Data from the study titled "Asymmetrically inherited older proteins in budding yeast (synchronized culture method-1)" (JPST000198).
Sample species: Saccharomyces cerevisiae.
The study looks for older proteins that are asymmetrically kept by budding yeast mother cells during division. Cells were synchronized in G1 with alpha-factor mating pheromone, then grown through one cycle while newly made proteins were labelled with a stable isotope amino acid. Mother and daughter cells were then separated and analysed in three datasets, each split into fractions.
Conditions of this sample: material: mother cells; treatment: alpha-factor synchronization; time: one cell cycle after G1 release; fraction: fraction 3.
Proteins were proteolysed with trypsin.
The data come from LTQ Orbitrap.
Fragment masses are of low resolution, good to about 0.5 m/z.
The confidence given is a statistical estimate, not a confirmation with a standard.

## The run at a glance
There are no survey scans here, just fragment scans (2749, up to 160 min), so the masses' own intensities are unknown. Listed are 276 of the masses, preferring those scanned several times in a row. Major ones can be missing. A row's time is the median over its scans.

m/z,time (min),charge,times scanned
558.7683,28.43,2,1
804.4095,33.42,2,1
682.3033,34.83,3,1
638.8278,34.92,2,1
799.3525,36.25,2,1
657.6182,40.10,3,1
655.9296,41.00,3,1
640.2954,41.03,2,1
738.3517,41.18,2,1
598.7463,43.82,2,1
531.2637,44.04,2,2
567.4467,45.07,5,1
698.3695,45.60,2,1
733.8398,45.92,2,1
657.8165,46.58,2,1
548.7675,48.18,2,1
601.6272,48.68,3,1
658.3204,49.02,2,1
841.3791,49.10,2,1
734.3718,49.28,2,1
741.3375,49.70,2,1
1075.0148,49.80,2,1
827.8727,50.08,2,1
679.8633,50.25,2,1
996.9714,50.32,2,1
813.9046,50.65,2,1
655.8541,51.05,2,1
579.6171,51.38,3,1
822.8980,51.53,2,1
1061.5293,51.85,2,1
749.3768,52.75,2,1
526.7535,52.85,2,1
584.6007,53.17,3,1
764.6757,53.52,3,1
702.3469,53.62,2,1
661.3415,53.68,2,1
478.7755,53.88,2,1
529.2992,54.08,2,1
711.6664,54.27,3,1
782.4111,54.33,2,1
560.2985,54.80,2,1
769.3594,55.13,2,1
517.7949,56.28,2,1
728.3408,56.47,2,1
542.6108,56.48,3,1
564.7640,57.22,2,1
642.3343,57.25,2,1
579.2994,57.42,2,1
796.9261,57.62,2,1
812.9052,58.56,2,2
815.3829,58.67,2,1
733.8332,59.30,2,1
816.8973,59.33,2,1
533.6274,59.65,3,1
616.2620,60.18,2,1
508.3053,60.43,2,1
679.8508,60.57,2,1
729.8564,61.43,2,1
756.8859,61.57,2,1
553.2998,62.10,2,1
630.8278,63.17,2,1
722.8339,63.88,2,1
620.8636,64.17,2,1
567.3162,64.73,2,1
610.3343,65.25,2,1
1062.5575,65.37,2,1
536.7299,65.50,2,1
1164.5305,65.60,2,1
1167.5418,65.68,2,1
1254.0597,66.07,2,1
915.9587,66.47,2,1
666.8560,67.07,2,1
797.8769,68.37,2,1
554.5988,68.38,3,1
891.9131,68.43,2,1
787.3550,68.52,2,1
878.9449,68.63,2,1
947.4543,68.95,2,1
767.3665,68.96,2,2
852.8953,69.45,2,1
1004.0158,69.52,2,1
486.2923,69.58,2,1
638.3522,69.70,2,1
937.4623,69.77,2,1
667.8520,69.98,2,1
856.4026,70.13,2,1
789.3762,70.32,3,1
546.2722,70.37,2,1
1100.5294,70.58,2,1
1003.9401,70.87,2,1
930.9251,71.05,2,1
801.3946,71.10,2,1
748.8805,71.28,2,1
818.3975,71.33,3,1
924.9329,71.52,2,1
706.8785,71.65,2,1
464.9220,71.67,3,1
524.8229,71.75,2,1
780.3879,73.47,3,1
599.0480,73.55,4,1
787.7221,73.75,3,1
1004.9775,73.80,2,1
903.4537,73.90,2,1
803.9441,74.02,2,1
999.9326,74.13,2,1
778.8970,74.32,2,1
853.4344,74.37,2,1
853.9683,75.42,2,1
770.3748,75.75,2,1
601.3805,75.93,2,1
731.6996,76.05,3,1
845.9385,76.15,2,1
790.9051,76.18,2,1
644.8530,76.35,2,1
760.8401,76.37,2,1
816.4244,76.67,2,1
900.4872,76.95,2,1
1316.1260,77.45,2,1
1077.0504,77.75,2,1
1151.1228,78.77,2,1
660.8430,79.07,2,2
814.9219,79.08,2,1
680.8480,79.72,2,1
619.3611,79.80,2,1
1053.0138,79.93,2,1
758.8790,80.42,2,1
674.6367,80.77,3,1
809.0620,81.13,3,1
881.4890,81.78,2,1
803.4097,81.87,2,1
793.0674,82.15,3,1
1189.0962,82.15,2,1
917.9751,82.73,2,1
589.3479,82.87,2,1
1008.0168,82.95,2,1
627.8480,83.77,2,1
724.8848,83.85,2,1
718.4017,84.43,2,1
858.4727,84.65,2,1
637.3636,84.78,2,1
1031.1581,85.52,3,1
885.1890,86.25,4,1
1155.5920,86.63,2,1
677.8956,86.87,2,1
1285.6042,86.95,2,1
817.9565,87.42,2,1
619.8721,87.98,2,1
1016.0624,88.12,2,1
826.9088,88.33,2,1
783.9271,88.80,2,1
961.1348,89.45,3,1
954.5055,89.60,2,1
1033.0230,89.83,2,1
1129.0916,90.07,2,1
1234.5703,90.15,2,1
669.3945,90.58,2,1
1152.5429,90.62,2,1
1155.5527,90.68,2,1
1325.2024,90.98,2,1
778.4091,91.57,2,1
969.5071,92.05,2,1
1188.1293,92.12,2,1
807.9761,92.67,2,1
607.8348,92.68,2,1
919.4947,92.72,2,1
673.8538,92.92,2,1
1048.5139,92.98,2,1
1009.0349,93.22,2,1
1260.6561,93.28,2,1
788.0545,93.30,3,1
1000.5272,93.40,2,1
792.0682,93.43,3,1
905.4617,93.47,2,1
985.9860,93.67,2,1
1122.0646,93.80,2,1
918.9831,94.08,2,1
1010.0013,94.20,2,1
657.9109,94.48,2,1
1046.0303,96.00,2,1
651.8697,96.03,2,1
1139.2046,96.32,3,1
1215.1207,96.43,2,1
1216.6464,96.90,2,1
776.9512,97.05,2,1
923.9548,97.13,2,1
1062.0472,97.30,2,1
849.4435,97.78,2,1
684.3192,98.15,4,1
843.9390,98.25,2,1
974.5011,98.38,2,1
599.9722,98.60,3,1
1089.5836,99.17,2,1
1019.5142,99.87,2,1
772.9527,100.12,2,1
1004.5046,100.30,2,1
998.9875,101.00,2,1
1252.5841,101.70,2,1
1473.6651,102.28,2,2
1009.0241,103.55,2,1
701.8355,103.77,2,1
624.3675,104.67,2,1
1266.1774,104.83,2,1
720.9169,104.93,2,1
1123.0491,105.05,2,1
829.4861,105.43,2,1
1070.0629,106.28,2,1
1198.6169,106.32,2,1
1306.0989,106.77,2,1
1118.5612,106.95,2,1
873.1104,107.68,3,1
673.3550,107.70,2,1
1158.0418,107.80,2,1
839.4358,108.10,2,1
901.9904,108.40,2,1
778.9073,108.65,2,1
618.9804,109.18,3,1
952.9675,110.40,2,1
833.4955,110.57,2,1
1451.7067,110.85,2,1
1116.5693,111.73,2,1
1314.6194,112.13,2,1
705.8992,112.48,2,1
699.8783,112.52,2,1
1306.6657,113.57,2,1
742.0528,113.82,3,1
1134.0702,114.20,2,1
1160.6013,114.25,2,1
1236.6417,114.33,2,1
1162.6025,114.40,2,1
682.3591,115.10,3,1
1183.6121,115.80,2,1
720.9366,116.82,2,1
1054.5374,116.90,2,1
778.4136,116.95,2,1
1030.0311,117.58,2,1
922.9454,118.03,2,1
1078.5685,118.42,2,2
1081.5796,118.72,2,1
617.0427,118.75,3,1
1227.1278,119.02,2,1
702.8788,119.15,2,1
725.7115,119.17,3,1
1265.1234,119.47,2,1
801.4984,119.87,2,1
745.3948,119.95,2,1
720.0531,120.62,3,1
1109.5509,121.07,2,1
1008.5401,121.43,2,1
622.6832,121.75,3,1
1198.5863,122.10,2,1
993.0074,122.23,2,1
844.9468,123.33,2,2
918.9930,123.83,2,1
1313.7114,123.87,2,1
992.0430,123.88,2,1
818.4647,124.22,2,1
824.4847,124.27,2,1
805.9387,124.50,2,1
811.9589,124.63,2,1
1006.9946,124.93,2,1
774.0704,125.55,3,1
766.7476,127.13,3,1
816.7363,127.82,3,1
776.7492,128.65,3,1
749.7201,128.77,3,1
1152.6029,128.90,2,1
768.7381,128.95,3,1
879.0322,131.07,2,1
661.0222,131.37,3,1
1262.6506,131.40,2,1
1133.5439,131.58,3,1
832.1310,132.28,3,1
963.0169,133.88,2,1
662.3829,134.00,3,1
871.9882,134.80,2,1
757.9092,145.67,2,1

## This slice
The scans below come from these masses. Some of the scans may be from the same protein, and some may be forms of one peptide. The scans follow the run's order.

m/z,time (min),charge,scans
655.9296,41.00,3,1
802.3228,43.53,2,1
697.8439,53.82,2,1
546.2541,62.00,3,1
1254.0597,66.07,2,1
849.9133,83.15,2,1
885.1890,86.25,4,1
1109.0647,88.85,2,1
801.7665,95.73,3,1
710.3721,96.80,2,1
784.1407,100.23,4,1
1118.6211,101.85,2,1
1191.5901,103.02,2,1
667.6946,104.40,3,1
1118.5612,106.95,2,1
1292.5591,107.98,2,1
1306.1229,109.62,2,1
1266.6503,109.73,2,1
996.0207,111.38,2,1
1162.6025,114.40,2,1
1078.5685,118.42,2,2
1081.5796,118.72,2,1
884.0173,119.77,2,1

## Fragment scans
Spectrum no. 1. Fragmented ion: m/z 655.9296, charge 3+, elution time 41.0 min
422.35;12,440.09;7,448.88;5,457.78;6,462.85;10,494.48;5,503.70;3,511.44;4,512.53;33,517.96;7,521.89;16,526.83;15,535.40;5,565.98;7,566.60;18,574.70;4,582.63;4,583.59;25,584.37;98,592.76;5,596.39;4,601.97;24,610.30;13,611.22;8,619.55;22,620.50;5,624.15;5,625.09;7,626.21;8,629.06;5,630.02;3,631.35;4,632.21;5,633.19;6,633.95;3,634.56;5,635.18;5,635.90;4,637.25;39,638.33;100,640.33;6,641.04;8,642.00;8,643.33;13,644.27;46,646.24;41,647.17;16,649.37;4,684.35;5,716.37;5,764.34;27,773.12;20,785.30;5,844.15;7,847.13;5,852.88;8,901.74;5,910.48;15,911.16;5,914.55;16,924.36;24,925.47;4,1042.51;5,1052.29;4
Ions assigned:
422.35 → y3
462.85 → y7(2+)
521.89 → b9(2+)
526.83 → y8(2+) or y13(3+)
535.40 → y4
601.97 → b10(2+)
649.37 → y5
684.35 → b6
716.37 → b12(2+)
764.34 → y6
773.12 → b13(2+)
847.13 → y14(2+)
910.48 → b15(2+)
914.55 → b8
924.36 → y7
925.47 → y7 M+1
1042.51 → b9
Candidate: C[+57.0215]LDHGTTEQC[+57.0215]DNLC[+57.0215]DK, probability 99%
Source protein: Pumilio homology domain family member 4 (PUF4, P25339)

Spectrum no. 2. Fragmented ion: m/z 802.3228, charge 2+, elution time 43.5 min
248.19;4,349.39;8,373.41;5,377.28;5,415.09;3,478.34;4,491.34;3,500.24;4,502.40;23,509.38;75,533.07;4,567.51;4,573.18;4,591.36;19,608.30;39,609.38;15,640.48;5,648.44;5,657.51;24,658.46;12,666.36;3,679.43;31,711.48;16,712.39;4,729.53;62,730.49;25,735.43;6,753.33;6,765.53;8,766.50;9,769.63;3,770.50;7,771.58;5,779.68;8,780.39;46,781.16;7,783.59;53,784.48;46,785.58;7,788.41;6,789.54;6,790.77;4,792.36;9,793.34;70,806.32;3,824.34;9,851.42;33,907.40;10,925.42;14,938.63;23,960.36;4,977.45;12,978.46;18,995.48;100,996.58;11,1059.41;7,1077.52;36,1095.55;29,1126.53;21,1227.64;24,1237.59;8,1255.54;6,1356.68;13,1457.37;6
Ions assigned:
248.19 → b2
377.28 → b3
478.34 → b4
491.34 → y4-H2O
509.38 → y4
591.36 → b5-H2O or y5-NH3
608.30 → y5
648.44 → b6-H2O
666.36 → b6
679.43 → y6
735.43 → b7-H2O
753.33 → b7
780.39 → y7
793.34 → p-H2O(2+)
806.32 → b8-H2O
824.34 → b8
851.42 → y8
907.40 → b9-H2O
925.42 → b9
938.63 → y9
977.45 → y10-H2O
978.46 → b10-H2O or y10-NH3
995.48 → y10
1077.52 → b11-H2O
1095.55 → b11
1126.53 → y11
1227.64 → y12
1237.59 → b12-H2O
1255.54 → b12
1356.68 → y13
Candidate: SC[+57.0215]ETMGSATAVC[+57.0215]SDK, probability 99%
Source protein: Calcium-transporting ATPase 2 (PMC1, P38929)

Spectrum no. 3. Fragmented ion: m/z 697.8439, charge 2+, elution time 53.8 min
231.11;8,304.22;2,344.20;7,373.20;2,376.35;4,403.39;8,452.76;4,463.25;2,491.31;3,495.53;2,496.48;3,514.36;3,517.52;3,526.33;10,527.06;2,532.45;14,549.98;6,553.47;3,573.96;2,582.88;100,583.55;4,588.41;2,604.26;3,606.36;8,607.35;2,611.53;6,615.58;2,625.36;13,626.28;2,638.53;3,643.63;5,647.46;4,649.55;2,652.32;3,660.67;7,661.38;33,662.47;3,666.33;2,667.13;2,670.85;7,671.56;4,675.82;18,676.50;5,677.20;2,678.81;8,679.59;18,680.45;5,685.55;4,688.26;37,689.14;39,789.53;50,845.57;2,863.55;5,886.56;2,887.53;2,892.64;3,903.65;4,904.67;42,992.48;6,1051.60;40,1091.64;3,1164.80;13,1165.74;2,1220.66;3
Ions assigned:
231.11 → b2
304.22 → y2
344.20 → b3
403.39 → y3
491.31 → b4
514.36 → y4-H2O
526.33 → y8(2+)
532.45 → y4
582.88 → y9(2+)
588.41 → b5-H2O
606.36 → b5
607.35 → b5 M+1
647.46 → y10(2+)
661.38 → y5
662.47 → y5 M+1
689.14 → p-H2O(2+)
789.53 → y6
845.57 → b7-H2O
863.55 → b7
886.56 → y7-H2O
904.67 → y7
992.48 → b8
1051.60 → y8
1091.64 → b9
1164.80 → y9
1165.74 → y9 M+1
1220.66 → b10
Candidate: TELFDKEEVER, probability 99%
Source protein: Eukaryotic initiation factor 4F subunit p130 (TIF4632, P39936)

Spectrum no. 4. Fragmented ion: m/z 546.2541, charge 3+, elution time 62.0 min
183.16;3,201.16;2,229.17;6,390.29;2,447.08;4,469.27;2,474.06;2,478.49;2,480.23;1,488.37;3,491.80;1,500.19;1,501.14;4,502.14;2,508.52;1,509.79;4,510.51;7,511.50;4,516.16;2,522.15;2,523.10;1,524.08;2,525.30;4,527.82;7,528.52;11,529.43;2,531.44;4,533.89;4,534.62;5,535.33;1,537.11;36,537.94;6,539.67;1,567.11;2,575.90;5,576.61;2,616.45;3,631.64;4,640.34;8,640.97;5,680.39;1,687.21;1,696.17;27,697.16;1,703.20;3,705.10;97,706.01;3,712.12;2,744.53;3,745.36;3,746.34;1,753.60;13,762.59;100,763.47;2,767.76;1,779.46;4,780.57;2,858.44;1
Ions assigned:
229.17 → b2
390.29 → y6(2+)
447.08 → y7(2+)
488.37 → y4
696.17 → y11-H2O(2+)
705.10 → y11(2+)
745.36 → b6
746.34 → b6 M+1
753.60 → y12-H2O(2+)
762.59 → y12(2+)
779.46 → y6
780.57 → y6 M+1
Candidate: IDEEEEIYQFHGK, probability 99%
Source protein: Protein PER1 (PER1, P25625)

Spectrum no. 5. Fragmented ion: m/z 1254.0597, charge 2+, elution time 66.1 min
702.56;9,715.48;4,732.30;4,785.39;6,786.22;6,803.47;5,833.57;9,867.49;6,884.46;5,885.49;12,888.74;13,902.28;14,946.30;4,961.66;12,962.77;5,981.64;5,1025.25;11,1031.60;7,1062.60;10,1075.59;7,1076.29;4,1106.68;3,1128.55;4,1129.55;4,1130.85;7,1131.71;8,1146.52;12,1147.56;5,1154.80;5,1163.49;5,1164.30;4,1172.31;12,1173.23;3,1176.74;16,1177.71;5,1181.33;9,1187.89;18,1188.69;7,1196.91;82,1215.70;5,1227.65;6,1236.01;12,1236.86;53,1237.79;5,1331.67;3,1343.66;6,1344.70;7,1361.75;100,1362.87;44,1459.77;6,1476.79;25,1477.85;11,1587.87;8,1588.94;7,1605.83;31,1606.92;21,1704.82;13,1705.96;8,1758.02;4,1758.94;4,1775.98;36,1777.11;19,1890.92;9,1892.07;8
Ions assigned:
702.56 → y6
715.48 → b7-NH3
732.30 → b7
785.39 → b8-H2O
833.57 → y7
884.46 → b9-H2O
885.49 → b9-NH3
888.74 → y17(2+)
902.28 → b9
961.66 → y9
962.77 → y9 M+1
981.64 → y19(2+)
1025.25 → y20(2+)
1031.60 → b10
1062.60 → y10
1075.59 → y21(2+)
1128.55 → b11-H2O
1129.55 → b11-NH3
1146.52 → b11
1147.56 → b11 M+1
1176.74 → y11
1177.71 → y11 M+1
1181.33 → b23(2+)
1196.91 → y23(2+)
1331.67 → b13
1343.66 → y13-H2O
1344.70 → y13-NH3
1361.75 → y13
1362.87 → y13 M+1
1459.77 → y14-NH3
1476.79 → y14
1477.85 → y14 M+1
1587.87 → y15-H2O
1588.94 → y15-H2O M+1
1605.83 → y15
1606.92 → y15 M+1
1704.82 → y16
1705.96 → y16 M+1
1758.02 → y17-H2O
1775.98 → y17
1777.11 → y17 M+1
1890.92 → y18
1892.07 → y18 M+1
Candidate: DNQTSADAVEDGQNTGAMSHAFIK, probability 99%
Source protein: Metacaspase-1 (MCA1, Q08601)

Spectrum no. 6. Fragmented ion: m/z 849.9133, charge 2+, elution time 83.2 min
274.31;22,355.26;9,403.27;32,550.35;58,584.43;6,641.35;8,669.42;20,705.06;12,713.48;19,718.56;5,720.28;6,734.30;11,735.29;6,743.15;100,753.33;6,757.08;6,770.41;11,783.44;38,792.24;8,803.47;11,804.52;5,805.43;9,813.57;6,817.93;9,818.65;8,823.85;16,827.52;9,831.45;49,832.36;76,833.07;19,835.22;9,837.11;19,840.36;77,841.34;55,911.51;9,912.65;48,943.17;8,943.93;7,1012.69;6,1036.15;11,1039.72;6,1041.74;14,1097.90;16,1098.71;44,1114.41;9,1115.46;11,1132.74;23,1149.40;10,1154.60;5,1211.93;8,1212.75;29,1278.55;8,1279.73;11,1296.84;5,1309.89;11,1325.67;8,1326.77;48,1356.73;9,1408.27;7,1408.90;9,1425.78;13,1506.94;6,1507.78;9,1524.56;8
Ions assigned:
274.31 → b2
355.26 → b3-H2O
584.43 → b5-NH3
641.35 → b6-NH3
669.42 → y5
713.48 → y12(2+)
757.08 → y13(2+)
770.41 → b7-NH3
783.44 → y6
912.65 → y7
1012.69 → b9-H2O
1041.74 → y8
1098.71 → y9
1212.75 → y10
1326.77 → y11
1408.90 → y12-NH3
1425.78 → y12
Candidate: WSVNNGEENLFEVR[+6.0201], probability 99%
Source protein: DNA-directed RNA polymerase I subunit RPA135 (RPA135, P22138)

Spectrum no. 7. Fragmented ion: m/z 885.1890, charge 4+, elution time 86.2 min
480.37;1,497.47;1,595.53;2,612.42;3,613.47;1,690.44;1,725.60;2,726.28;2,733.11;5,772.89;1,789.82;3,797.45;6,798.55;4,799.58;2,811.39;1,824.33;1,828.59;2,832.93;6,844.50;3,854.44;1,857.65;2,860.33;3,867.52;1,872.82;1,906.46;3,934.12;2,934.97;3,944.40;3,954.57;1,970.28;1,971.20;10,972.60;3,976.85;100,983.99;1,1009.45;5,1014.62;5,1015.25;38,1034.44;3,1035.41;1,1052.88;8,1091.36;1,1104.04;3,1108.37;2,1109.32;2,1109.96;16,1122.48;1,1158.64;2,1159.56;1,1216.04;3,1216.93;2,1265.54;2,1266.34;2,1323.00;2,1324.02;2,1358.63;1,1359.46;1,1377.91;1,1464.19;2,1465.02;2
Ions assigned:
612.42 → b6
613.47 → b6 M+1
860.33 → y8
1009.45 → b10
1014.62 → y28(3+)
1323.00 → y24(2+)
Candidate: LVGNLDPNADVDTFTVC[+57.0215]EKPGQGIHAVSELADR, probability 90%
Source protein: Nuclear protein localization protein 4 (NPL4, P33755)

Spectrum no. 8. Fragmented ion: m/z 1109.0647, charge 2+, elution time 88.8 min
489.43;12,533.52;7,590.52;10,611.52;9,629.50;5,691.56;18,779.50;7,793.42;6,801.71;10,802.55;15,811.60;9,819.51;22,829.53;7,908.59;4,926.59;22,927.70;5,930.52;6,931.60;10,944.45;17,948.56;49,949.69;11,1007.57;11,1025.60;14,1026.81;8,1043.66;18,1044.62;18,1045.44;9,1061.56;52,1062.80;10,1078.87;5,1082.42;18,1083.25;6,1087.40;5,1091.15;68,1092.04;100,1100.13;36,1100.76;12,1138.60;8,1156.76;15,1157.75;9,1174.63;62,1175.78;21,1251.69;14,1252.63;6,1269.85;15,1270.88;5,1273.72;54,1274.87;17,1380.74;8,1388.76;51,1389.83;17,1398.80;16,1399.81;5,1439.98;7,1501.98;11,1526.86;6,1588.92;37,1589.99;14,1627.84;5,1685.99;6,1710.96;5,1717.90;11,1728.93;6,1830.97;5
Ions assigned:
489.43 → y5
590.52 → y6
611.52 → b5-H2O
629.50 → b5
691.56 → y7
802.55 → y8-NH3
811.60 → b7-H2O
819.51 → y8
829.53 → b7
926.59 → b8-H2O
927.70 → b8-H2O M+1
930.52 → y9-H2O
931.60 → y9-NH3
944.45 → b8
948.56 → y9
949.69 → y9 M+1
1025.60 → b9-H2O
1043.66 → b9
1061.56 → y10
1100.13 → p-H2O(2+)
1138.60 → b10-H2O
1156.76 → b10
1157.75 → b10 M+1
1174.63 → y11
1175.78 → y11 M+1
1251.69 → b11-H2O
1252.63 → b11-H2O M+1
1269.85 → b11
1270.88 → b11 M+1
1273.72 → y12
1274.87 → y12 M+1
1380.74 → b12-H2O
1388.76 → y13
1389.83 → y13 M+1
1398.80 → b12
1399.81 → b12 M+1
1501.98 → y14
1526.86 → b13
1588.92 → y15
1589.99 → y15 M+1
1627.84 → b14
1710.96 → b15-H2O
1717.90 → y16
1728.93 → b15
1830.97 → y17
Candidate: EKELESIDVLLEQTTGGNNK, probability 99%
Source protein: DNA-directed RNA polymerase II subunit RPB4 (RPB4, P20433)

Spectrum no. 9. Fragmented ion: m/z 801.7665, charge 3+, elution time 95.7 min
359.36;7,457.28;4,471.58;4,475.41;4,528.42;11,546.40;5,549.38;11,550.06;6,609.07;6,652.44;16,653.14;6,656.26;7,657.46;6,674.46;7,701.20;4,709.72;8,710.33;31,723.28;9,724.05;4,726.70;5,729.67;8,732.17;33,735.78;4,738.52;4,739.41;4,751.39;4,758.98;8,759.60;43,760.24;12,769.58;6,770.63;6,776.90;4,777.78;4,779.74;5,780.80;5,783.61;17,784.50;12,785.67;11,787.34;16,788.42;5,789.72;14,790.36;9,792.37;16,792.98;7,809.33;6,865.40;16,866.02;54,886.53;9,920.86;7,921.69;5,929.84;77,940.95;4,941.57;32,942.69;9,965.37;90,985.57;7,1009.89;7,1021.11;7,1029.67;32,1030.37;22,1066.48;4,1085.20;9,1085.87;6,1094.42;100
Ions assigned:
546.40 → b5
609.07 → y10(2+)
652.44 → y11(2+)
656.26 → b6-H2O
674.46 → b6
710.33 → y12(2+)
723.28 → b13-H2O(2+) or b13-NH3(2+)
732.17 → b13(2+)
759.60 → y13(2+)
787.34 → b7
788.42 → b7 M+1
865.40 → y15(2+)
886.53 → b8
929.84 → y16(2+)
941.57 → y8
942.69 → y8 M+1
965.37 → y17(2+)
985.57 → b9
1029.67 → y18(2+)
1085.20 → y19-H2O(2+)
1094.42 → y19(2+)
Candidate: TDEEAQIVVDSLR[+6.0201]PYTVQLSK[+6.0201], probability 99%
Source protein: Pumilio homology domain family member 4 (PUF4, P25339)

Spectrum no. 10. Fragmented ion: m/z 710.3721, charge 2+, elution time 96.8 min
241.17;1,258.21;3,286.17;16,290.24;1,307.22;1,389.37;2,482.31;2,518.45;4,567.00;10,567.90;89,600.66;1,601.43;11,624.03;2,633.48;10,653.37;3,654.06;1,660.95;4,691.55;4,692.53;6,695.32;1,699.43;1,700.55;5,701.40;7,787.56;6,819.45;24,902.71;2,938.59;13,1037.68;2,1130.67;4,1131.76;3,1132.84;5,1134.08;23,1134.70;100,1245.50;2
Ions assigned:
258.21 → a2
286.17 → b2
482.31 → b4
567.90 → y9(2+)
660.95 → y10(2+)
701.40 → p-H2O(2+)
938.59 → y7
1037.68 → y8
1134.70 → y9
Candidate: VWPVLWDEVDR[+6.0201], probability 75%; something unlisted, probability 25%
Source protein: D-arabinose dehydrogenase [NAD(P)+] heavy chain (ARA1, P38115), if the peptide is right

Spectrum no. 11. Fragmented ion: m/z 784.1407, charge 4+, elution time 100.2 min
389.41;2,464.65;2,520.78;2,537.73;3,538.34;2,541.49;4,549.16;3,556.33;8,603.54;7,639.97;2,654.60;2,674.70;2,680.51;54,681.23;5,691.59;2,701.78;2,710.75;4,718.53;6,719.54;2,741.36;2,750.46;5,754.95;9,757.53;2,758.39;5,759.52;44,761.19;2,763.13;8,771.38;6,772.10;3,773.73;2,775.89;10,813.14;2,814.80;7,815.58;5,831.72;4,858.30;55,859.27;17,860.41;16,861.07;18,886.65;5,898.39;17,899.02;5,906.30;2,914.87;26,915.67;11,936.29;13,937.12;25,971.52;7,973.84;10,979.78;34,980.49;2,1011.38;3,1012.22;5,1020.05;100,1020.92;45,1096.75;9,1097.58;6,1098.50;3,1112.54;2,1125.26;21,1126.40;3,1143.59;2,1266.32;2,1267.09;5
Ions assigned:
538.34 → b5-H2O
549.16 → b10(2+)
556.33 → b5
603.54 → y5
710.75 → b13(2+)
718.53 → y6
719.54 → y6 M+1
758.39 → b7
831.72 → y7
858.30 → y14(2+)
886.65 → b8
914.87 → y15(2+)
1096.75 → b10
1097.58 → b10 M+1
1266.32 → b22(2+)
Candidate: TPEDISDKPLPLLSSFEWC[+57.0215]SIDVDNKK, probability 99%
Source protein: Glycylpeptide N-tetradecanoyltransferase (NMT1, P14743)

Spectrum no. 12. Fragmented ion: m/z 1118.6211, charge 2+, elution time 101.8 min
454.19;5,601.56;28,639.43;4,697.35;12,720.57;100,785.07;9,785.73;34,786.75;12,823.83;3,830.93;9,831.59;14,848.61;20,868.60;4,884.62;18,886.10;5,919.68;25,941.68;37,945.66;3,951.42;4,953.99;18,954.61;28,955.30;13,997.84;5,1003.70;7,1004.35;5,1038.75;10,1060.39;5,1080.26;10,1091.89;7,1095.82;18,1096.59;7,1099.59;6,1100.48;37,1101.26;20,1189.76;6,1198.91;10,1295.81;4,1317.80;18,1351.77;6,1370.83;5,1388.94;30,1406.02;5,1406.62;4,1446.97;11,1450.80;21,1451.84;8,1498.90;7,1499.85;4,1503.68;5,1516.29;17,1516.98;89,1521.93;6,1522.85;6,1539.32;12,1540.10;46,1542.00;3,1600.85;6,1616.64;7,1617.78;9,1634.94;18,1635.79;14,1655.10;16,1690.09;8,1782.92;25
Ions assigned: -
Candidate: unidentified

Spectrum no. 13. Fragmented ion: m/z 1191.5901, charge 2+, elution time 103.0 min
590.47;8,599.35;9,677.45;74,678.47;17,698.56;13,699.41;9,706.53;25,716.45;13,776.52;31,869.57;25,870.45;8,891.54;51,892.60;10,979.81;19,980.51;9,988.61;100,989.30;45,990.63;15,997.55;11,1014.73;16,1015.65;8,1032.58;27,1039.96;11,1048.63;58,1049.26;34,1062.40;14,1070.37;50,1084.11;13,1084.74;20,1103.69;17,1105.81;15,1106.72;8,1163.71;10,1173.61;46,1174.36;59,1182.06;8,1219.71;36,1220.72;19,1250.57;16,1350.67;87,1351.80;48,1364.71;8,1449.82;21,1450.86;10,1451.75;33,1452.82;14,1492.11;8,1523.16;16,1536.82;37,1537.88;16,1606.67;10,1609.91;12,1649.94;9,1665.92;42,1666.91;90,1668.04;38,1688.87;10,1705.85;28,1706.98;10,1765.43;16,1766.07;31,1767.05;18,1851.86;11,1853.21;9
Ions assigned:
599.35 → b5-H2O
698.56 → b6-H2O
716.45 → b6
979.81 → y18-H2O(2+)
988.61 → y8
1070.37 → y19(2+)
1103.69 → y9
1250.57 → y10
1364.71 → y11
1451.75 → y12
1452.82 → y12 M+1
1609.91 → y14
1649.94 → y15-NH3
1666.91 → y15
1668.04 → y15 M+1
1766.07 → y16
1767.05 → y16 M+1
Candidate: ENYPIVGSASNFDLYFNNAIK[+6.0201], probability 98%
Source protein: Histone H1 (HHO1, P53551)

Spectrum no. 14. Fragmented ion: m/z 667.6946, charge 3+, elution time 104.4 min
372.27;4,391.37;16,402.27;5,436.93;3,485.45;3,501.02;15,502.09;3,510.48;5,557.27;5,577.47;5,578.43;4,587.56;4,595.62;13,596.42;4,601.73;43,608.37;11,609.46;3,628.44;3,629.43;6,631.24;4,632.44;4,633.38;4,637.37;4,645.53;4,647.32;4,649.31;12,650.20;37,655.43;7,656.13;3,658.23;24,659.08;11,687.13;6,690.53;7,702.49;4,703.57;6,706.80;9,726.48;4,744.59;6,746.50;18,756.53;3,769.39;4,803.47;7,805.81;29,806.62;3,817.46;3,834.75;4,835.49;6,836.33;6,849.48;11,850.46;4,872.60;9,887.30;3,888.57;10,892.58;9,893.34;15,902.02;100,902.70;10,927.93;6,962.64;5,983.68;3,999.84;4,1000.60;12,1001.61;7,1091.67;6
Ions assigned:
501.02 → b9(2+)
608.37 → b11(2+)
658.23 → y5
659.08 → y5 M+1
726.48 → b7-NH3
872.60 → b8
1000.60 → b9
Candidate: TISLTNIEQQSQLNQRK, probability 90%
Source protein: Protein MGA2 (MGA2, P40578)

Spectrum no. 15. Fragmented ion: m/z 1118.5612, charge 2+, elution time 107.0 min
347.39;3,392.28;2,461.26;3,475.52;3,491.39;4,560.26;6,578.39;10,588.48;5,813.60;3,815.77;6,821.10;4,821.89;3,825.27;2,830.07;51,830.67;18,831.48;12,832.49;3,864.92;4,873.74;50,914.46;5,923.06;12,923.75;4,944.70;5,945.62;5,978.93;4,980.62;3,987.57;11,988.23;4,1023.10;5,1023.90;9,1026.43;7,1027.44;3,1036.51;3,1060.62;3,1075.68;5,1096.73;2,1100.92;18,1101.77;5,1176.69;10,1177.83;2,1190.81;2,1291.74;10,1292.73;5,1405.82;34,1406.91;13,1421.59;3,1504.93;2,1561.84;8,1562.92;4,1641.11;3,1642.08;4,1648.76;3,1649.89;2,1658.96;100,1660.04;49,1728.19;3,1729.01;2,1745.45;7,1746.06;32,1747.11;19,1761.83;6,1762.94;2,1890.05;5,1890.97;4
Ions assigned:
347.39 → y3
392.28 → b3
475.52 → y4
491.39 → b4
560.26 → b5-H2O
578.39 → b5
588.48 → y5
813.60 → b8-H2O
830.07 → y15(2+)
831.48 → b8
832.49 → b8 M+1
873.74 → y16(2+)
923.06 → y17(2+)
944.70 → y8
945.62 → b9
987.57 → y18(2+)
1060.62 → b10
1075.68 → y9
1176.69 → y10
1177.83 → y10 M+1
1291.74 → y11
1405.82 → y12
1406.91 → y12 M+1
1421.59 → b13
1504.93 → y13
1561.84 → y14
1562.92 → y14 M+1
1648.76 → b15
1649.89 → b15 M+1
1658.96 → y15
1660.04 → y15 M+1
1746.06 → y16
1747.11 → y16 M+1
1761.83 → b16
1762.94 → b16 M+1
1890.05 → b17
1890.97 → b17 M+1
Candidate: YVEVSPGVNDTMENLLQSIK, probability 99%
Source protein: Inositol-3-phosphate synthase (INO1, P11986)

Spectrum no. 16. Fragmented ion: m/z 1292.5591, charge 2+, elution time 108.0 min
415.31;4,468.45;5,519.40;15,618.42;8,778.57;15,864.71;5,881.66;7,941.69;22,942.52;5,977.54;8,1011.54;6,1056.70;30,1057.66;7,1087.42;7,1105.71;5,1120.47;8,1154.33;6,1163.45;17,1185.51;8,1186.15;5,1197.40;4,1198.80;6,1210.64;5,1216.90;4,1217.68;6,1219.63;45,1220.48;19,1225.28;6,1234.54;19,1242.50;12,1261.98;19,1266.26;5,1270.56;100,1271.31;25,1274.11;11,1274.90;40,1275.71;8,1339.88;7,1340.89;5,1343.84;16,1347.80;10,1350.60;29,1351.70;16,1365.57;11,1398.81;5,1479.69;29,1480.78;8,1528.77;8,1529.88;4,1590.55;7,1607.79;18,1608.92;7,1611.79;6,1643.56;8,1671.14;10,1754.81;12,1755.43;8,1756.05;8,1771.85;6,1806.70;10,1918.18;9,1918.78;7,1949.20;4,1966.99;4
Ions assigned:
519.40 → y4
618.42 → y5
778.57 → y6
941.69 → y7
942.52 → y7 M+1
977.54 → b8
1056.70 → y8
1057.66 → y8 M+1
1087.42 → b9-H2O
1105.71 → b9
1185.51 → y18(2+)
1217.68 → b10-NH3
1219.63 → y9
1220.48 → y9 M+1
1234.54 → b10
1347.80 → b11-H2O
1350.60 → y10
1351.70 → y10 M+1
1365.57 → b11
1479.69 → y11
1480.78 → y11 M+1
1528.77 → b12
1529.88 → b12 M+1
1607.79 → y12
1608.92 → y12 M+1
1643.56 → b13
1754.81 → y13
1806.70 → b14
1918.18 → y14
1966.99 → b15
Candidate: ITYSSDYFQEMYDYC[+57.0215]VQMIK, probability 99%
Source protein: Glutamate--tRNA ligase, cytoplasmic (GUS1, P46655)

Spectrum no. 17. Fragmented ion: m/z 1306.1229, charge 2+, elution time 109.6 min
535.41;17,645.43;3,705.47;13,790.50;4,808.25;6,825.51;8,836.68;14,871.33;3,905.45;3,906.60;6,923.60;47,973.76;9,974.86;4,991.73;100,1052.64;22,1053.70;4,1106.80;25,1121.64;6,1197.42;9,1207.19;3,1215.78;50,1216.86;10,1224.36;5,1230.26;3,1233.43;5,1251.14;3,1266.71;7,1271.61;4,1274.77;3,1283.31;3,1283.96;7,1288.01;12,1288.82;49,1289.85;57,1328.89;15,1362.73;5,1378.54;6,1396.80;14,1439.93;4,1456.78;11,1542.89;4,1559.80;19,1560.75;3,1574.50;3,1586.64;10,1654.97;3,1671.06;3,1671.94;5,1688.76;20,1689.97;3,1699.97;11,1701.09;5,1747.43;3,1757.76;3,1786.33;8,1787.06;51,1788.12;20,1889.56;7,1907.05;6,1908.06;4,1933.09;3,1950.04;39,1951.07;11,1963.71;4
Ions assigned:
535.41 → y4
645.43 → b6-NH3
705.47 → y6
808.25 → b7-NH3
825.51 → b7
836.68 → y7
905.45 → y8-H2O
906.60 → y8-NH3
923.60 → y8
1052.64 → y9
1053.70 → y9 M+1
1197.42 → y20(2+)
1215.78 → y10
1216.86 → y10 M+1
1266.71 → b11-NH3
1328.89 → y11
1396.80 → b12
1439.93 → y12-NH3
1456.78 → y12
1542.89 → b13-NH3
1559.80 → b13
1560.75 → b13 M+1
1671.94 → b14-NH3
1688.76 → b14
1699.97 → y14
1701.09 → y14 M+1
1757.76 → b15-H2O
1787.06 → y15
1788.12 → y15 M+1
1907.05 → b16
1908.06 → b16 M+1
1933.09 → y16-NH3
1950.04 → y16
1951.07 → y16 M+1
Candidate: FANESLYSNEQLYESMGLFLQK, probability 99%
Source protein: Squalene synthase ERG9 (ERG9, P29704)

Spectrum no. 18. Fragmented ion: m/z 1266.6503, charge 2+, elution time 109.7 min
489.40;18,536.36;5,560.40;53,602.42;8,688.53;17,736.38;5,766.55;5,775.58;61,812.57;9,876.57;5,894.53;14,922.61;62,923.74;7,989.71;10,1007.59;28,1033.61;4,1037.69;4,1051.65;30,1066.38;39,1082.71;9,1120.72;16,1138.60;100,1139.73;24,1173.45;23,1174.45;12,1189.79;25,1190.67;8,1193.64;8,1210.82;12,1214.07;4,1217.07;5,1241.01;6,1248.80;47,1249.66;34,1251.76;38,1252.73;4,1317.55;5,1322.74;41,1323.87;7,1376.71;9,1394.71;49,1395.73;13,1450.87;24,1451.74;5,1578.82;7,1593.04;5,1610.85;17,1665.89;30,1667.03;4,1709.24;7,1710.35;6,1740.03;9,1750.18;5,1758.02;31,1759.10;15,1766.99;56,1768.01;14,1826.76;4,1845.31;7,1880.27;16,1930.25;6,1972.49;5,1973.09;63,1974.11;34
Ions assigned:
489.40 → y4
560.40 → y5
688.53 → y6
766.55 → b7
775.58 → y7
922.61 → y8
923.74 → y8 M+1
1033.61 → y9-H2O
1051.65 → y9
1082.71 → b10
1120.72 → y10-H2O
1138.60 → y10
1139.73 → y10 M+1
1210.82 → b11
1251.76 → y11
1252.73 → y11 M+1
1322.74 → y12
1323.87 → y12 M+1
1450.87 → y13
1451.74 → y13 M+1
1578.82 → y14
1593.04 → b15-H2O
1610.85 → b15
1665.89 → y15
1667.03 → y15 M+1
1740.03 → b16-H2O
1758.02 → b16
1759.10 → b16 M+1
1766.99 → y16
1768.01 → y16 M+1
1973.09 → b18
1974.11 → b18 M+1
Candidate: VPETLLITSQQALSEFSQAANER, probability 99%
Source protein: Protein-lysine N-methyltransferase EFM1 (EFM1, P38732)

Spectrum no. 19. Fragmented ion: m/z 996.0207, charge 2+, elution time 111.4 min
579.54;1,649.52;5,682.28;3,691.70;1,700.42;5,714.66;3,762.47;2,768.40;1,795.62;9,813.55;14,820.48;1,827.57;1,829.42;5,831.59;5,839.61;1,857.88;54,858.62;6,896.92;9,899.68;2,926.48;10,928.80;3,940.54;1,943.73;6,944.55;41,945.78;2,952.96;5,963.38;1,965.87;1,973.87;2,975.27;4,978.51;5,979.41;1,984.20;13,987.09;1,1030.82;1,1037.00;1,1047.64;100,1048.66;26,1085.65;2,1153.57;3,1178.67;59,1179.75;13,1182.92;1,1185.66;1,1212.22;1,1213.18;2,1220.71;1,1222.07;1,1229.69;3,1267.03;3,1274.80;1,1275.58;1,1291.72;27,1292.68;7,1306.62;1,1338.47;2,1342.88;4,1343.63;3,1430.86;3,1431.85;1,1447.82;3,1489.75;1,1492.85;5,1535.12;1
Ions assigned:
649.52 → y5
682.28 → b7-H2O
700.42 → b7
795.62 → b8-H2O
813.55 → b8
926.48 → b9-H2O
944.55 → b9
1047.64 → y9
1048.66 → y9 M+1
1178.67 → y10
1179.75 → y10 M+1
1229.69 → b12
1291.72 → y11
1292.68 → y11 M+1
1342.88 → b13
1430.86 → y13-NH3
1431.85 → y13-NH3 M+1
1447.82 → y13
Candidate: LLDDSGVIMPGMIFQNLK, probability 90%
Source protein: ATPase family gene 2 protein (AFG2, P32794)

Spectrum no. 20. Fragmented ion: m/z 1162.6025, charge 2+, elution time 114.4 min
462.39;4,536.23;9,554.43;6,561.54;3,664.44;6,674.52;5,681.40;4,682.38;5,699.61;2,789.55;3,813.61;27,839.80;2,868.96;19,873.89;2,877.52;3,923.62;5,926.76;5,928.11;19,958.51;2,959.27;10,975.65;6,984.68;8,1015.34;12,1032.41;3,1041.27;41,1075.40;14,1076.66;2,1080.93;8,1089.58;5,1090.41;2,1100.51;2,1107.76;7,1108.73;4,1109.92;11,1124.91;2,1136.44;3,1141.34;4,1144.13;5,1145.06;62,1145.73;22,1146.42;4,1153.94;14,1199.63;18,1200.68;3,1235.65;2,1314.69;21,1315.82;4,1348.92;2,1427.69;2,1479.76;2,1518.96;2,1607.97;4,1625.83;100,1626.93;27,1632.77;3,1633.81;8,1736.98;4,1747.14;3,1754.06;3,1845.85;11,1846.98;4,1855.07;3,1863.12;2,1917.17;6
Ions assigned:
462.39 → y4
554.43 → b5-NH3
561.54 → y5
674.52 → y6
681.40 → b6-H2O
682.38 → b6-NH3
699.61 → b6
789.55 → y7
813.61 → y14(2+)
877.52 → y15(2+)
926.76 → y8
928.11 → y16(2+)
975.65 → y17-H2O(2+)
984.68 → y17(2+)
1041.27 → y18(2+)
1107.76 → b10-H2O
1108.73 → b10-H2O M+1
1153.94 → p-H2O(2+)
1199.63 → y10
1200.68 → y10 M+1
1314.69 → y11
1315.82 → y11 M+1
1607.97 → y14-H2O
1625.83 → y14
1626.93 → y14 M+1
1632.77 → b14-H2O
1633.81 → b14-NH3
1736.98 → y15-NH3
1754.06 → y15
1845.85 → b16-NH3
1846.98 → b16-NH3 M+1
1855.07 → y16
Candidate: QDLLTQPTIDC[+57.0215]LHDLVALMK, probability 99%
Source protein: Protein transport protein SEC31 (SEC31, P38968)

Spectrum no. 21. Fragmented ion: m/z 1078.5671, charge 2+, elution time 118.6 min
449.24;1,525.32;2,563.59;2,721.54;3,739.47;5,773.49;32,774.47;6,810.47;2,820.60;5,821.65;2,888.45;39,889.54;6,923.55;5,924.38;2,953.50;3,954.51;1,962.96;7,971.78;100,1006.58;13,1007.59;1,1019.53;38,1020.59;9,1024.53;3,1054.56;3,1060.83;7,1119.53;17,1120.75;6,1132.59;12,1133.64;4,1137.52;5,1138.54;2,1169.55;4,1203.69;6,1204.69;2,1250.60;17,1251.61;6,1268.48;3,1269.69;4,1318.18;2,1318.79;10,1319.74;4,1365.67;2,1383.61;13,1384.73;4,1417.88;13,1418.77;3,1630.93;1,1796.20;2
Ions assigned:
449.24 → y4
721.54 → b7-H2O
739.47 → b7
773.49 → y7
774.47 → y7 M+1
820.60 → b8-H2O
888.45 → y8
889.54 → y8 M+1
953.50 → b9
954.51 → b9 M+1
971.78 → y18(2+)
1006.58 → b10-H2O
1019.53 → y9
1020.59 → y9 M+1
1024.53 → b10
1132.59 → y10
1133.64 → y10 M+1
1203.69 → y11
1204.69 → y11 M+1
1250.60 → b12-H2O
1318.79 → y12
1319.74 → y12 M+1
1365.67 → b13-H2O
1383.61 → b13
1384.73 → b13 M+1
1417.88 → y13
1418.77 → y13 M+1
Candidate: TIPITNVVDAIMDPLNSSQK, probability 99%
Source protein: Protein SLY1 (SLY1, P22213)

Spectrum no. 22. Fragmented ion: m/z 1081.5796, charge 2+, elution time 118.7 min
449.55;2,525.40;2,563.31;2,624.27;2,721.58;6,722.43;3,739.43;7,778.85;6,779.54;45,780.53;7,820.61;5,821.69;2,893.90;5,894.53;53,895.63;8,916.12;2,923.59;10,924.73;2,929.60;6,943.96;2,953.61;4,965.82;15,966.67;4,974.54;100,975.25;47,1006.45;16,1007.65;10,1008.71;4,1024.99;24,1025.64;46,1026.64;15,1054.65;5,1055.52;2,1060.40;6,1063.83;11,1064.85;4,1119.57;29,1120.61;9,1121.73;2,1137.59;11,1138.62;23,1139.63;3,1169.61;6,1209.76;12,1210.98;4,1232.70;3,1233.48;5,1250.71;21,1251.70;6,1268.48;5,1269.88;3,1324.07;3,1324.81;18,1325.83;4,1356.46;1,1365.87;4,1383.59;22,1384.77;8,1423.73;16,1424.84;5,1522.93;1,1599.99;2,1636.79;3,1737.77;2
Against scan 21, the neutral mass is about 6.03 Da heavier. Shared peaks include scan 21's b7, b9 and b13. Shifted by that mass: that scan's y7 to 779.54, y8 to 894.53, y9 to 1025.64, y10 to 1138.62, y11 to 1209.76.
Ions assigned:
721.58 → b7-H2O
739.43 → b7
779.54 → y7
780.53 → y7 M+1
820.61 → b8-H2O
894.53 → y8
895.63 → y8 M+1
953.61 → b9
965.82 → y18-H2O(2+)
974.54 → y18(2+)
1006.45 → b10-H2O
1025.64 → y9
1026.64 → y9 M+1
1119.57 → b11-H2O
1120.61 → b11-H2O M+1
1137.59 → b11
1138.62 → y10
1139.63 → y10 M+1
1209.76 → y11
1250.71 → b12-H2O
1324.81 → y12
1325.83 → y12 M+1
1365.87 → b13-H2O
1383.59 → b13
1384.77 → b13 M+1
1423.73 → y13
1424.84 → y13 M+1
1636.79 → y15
Candidate: TIPITNVVDAIMDPLNSSQK[+6.0201], probability 99%
Source protein: Protein SLY1 (SLY1, P22213)

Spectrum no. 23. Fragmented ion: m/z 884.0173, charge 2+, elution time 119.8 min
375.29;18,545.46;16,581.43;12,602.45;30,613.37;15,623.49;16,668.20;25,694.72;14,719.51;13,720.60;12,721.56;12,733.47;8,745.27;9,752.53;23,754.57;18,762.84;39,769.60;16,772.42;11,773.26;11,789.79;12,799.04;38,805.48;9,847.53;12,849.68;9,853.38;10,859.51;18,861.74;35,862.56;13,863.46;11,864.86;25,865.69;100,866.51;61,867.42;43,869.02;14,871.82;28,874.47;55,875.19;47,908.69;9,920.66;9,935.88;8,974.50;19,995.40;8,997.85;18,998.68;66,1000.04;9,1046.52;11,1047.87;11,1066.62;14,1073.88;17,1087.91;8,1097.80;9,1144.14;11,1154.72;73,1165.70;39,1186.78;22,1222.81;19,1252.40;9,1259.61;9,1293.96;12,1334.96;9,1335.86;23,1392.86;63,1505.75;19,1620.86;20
Ions assigned:
375.29 → y3
545.46 → y5
581.43 → b6
602.45 → y6
694.72 → b7
754.57 → y8-H2O
772.42 → y8
799.04 → y16(2+)
859.51 → y9
875.19 → p-H2O(2+)
908.69 → b9
974.50 → y10
1066.62 → b11
1165.70 → b12
1186.78 → y12
1222.81 → b13
1293.96 → b14
1392.86 → b15
1505.75 → b16
1620.86 → b17
Candidate: GIPVTLIVDSAVGAVIDK, probability 99%
Source protein: Translation initiation factor eIF2B subunit alpha (GCN3, P14741)

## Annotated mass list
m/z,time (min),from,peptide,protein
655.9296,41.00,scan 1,C[+57.0215]LDHGTTEQC[+57.0215]DNLC[+57.0215]DK,PUF4
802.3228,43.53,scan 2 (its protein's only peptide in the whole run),SC[+57.0215]ETMGSATAVC[+57.0215]SDK,PMC1 (rests on one peptide)
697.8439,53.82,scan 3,TELFDKEEVER,TIF4632
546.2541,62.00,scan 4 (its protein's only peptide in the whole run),IDEEEEIYQFHGK,PER1 (rests on one peptide)
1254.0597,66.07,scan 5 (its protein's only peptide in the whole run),DNQTSADAVEDGQNTGAMSHAFIK,MCA1 (rests on one peptide)
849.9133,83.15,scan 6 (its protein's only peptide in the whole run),WSVNNGEENLFEVR[+6.0201],RPA135 (rests on one peptide)
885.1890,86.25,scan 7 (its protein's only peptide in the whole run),LVGNLDPNADVDTFTVC[+57.0215]EKPGQGIHAVSELADR,NPL4 (rests on one peptide)
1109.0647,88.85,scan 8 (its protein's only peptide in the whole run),EKELESIDVLLEQTTGGNNK,RPB4 (rests on one peptide)
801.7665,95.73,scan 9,TDEEAQIVVDSLR[+6.0201]PYTVQLSK[+6.0201],PUF4
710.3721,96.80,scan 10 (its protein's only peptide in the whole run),VWPVLWDEVDR[+6.0201] (uncertain),"ARA1, if the peptide is right (rests on one peptide)"
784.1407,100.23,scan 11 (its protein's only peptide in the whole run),TPEDISDKPLPLLSSFEWC[+57.0215]SIDVDNKK,NMT1 (rests on one peptide)
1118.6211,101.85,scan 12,unknown,-
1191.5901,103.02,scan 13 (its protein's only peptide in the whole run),ENYPIVGSASNFDLYFNNAIK[+6.0201],HHO1 (rests on one peptide)
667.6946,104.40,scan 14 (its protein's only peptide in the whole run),TISLTNIEQQSQLNQRK,MGA2 (rests on one peptide)
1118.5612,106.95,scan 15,YVEVSPGVNDTMENLLQSIK,INO1
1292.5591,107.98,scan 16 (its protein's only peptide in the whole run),ITYSSDYFQEMYDYC[+57.0215]VQMIK,GUS1 (rests on one peptide)
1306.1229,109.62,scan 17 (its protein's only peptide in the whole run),FANESLYSNEQLYESMGLFLQK,ERG9 (rests on one peptide)
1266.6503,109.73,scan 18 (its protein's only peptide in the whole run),VPETLLITSQQALSEFSQAANER,EFM1 (rests on one peptide)
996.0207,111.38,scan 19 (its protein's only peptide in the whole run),LLDDSGVIMPGMIFQNLK,AFG2 (rests on one peptide)
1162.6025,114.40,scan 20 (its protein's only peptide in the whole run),QDLLTQPTIDC[+57.0215]LHDLVALMK,SEC31 (rests on one peptide)
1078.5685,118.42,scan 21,TIPITNVVDAIMDPLNSSQK,SLY1
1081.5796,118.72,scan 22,TIPITNVVDAIMDPLNSSQK[+6.0201],SLY1
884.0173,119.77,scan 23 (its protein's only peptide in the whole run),GIPVTLIVDSAVGAVIDK,GCN3 (rests on one peptide)

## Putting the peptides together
- Scans 1 and 9: 2 peptides of Pumilio homology domain family member 4 (PUF4, P25339). These scans cover residues 662-682 and 729-744 of its 888 residues.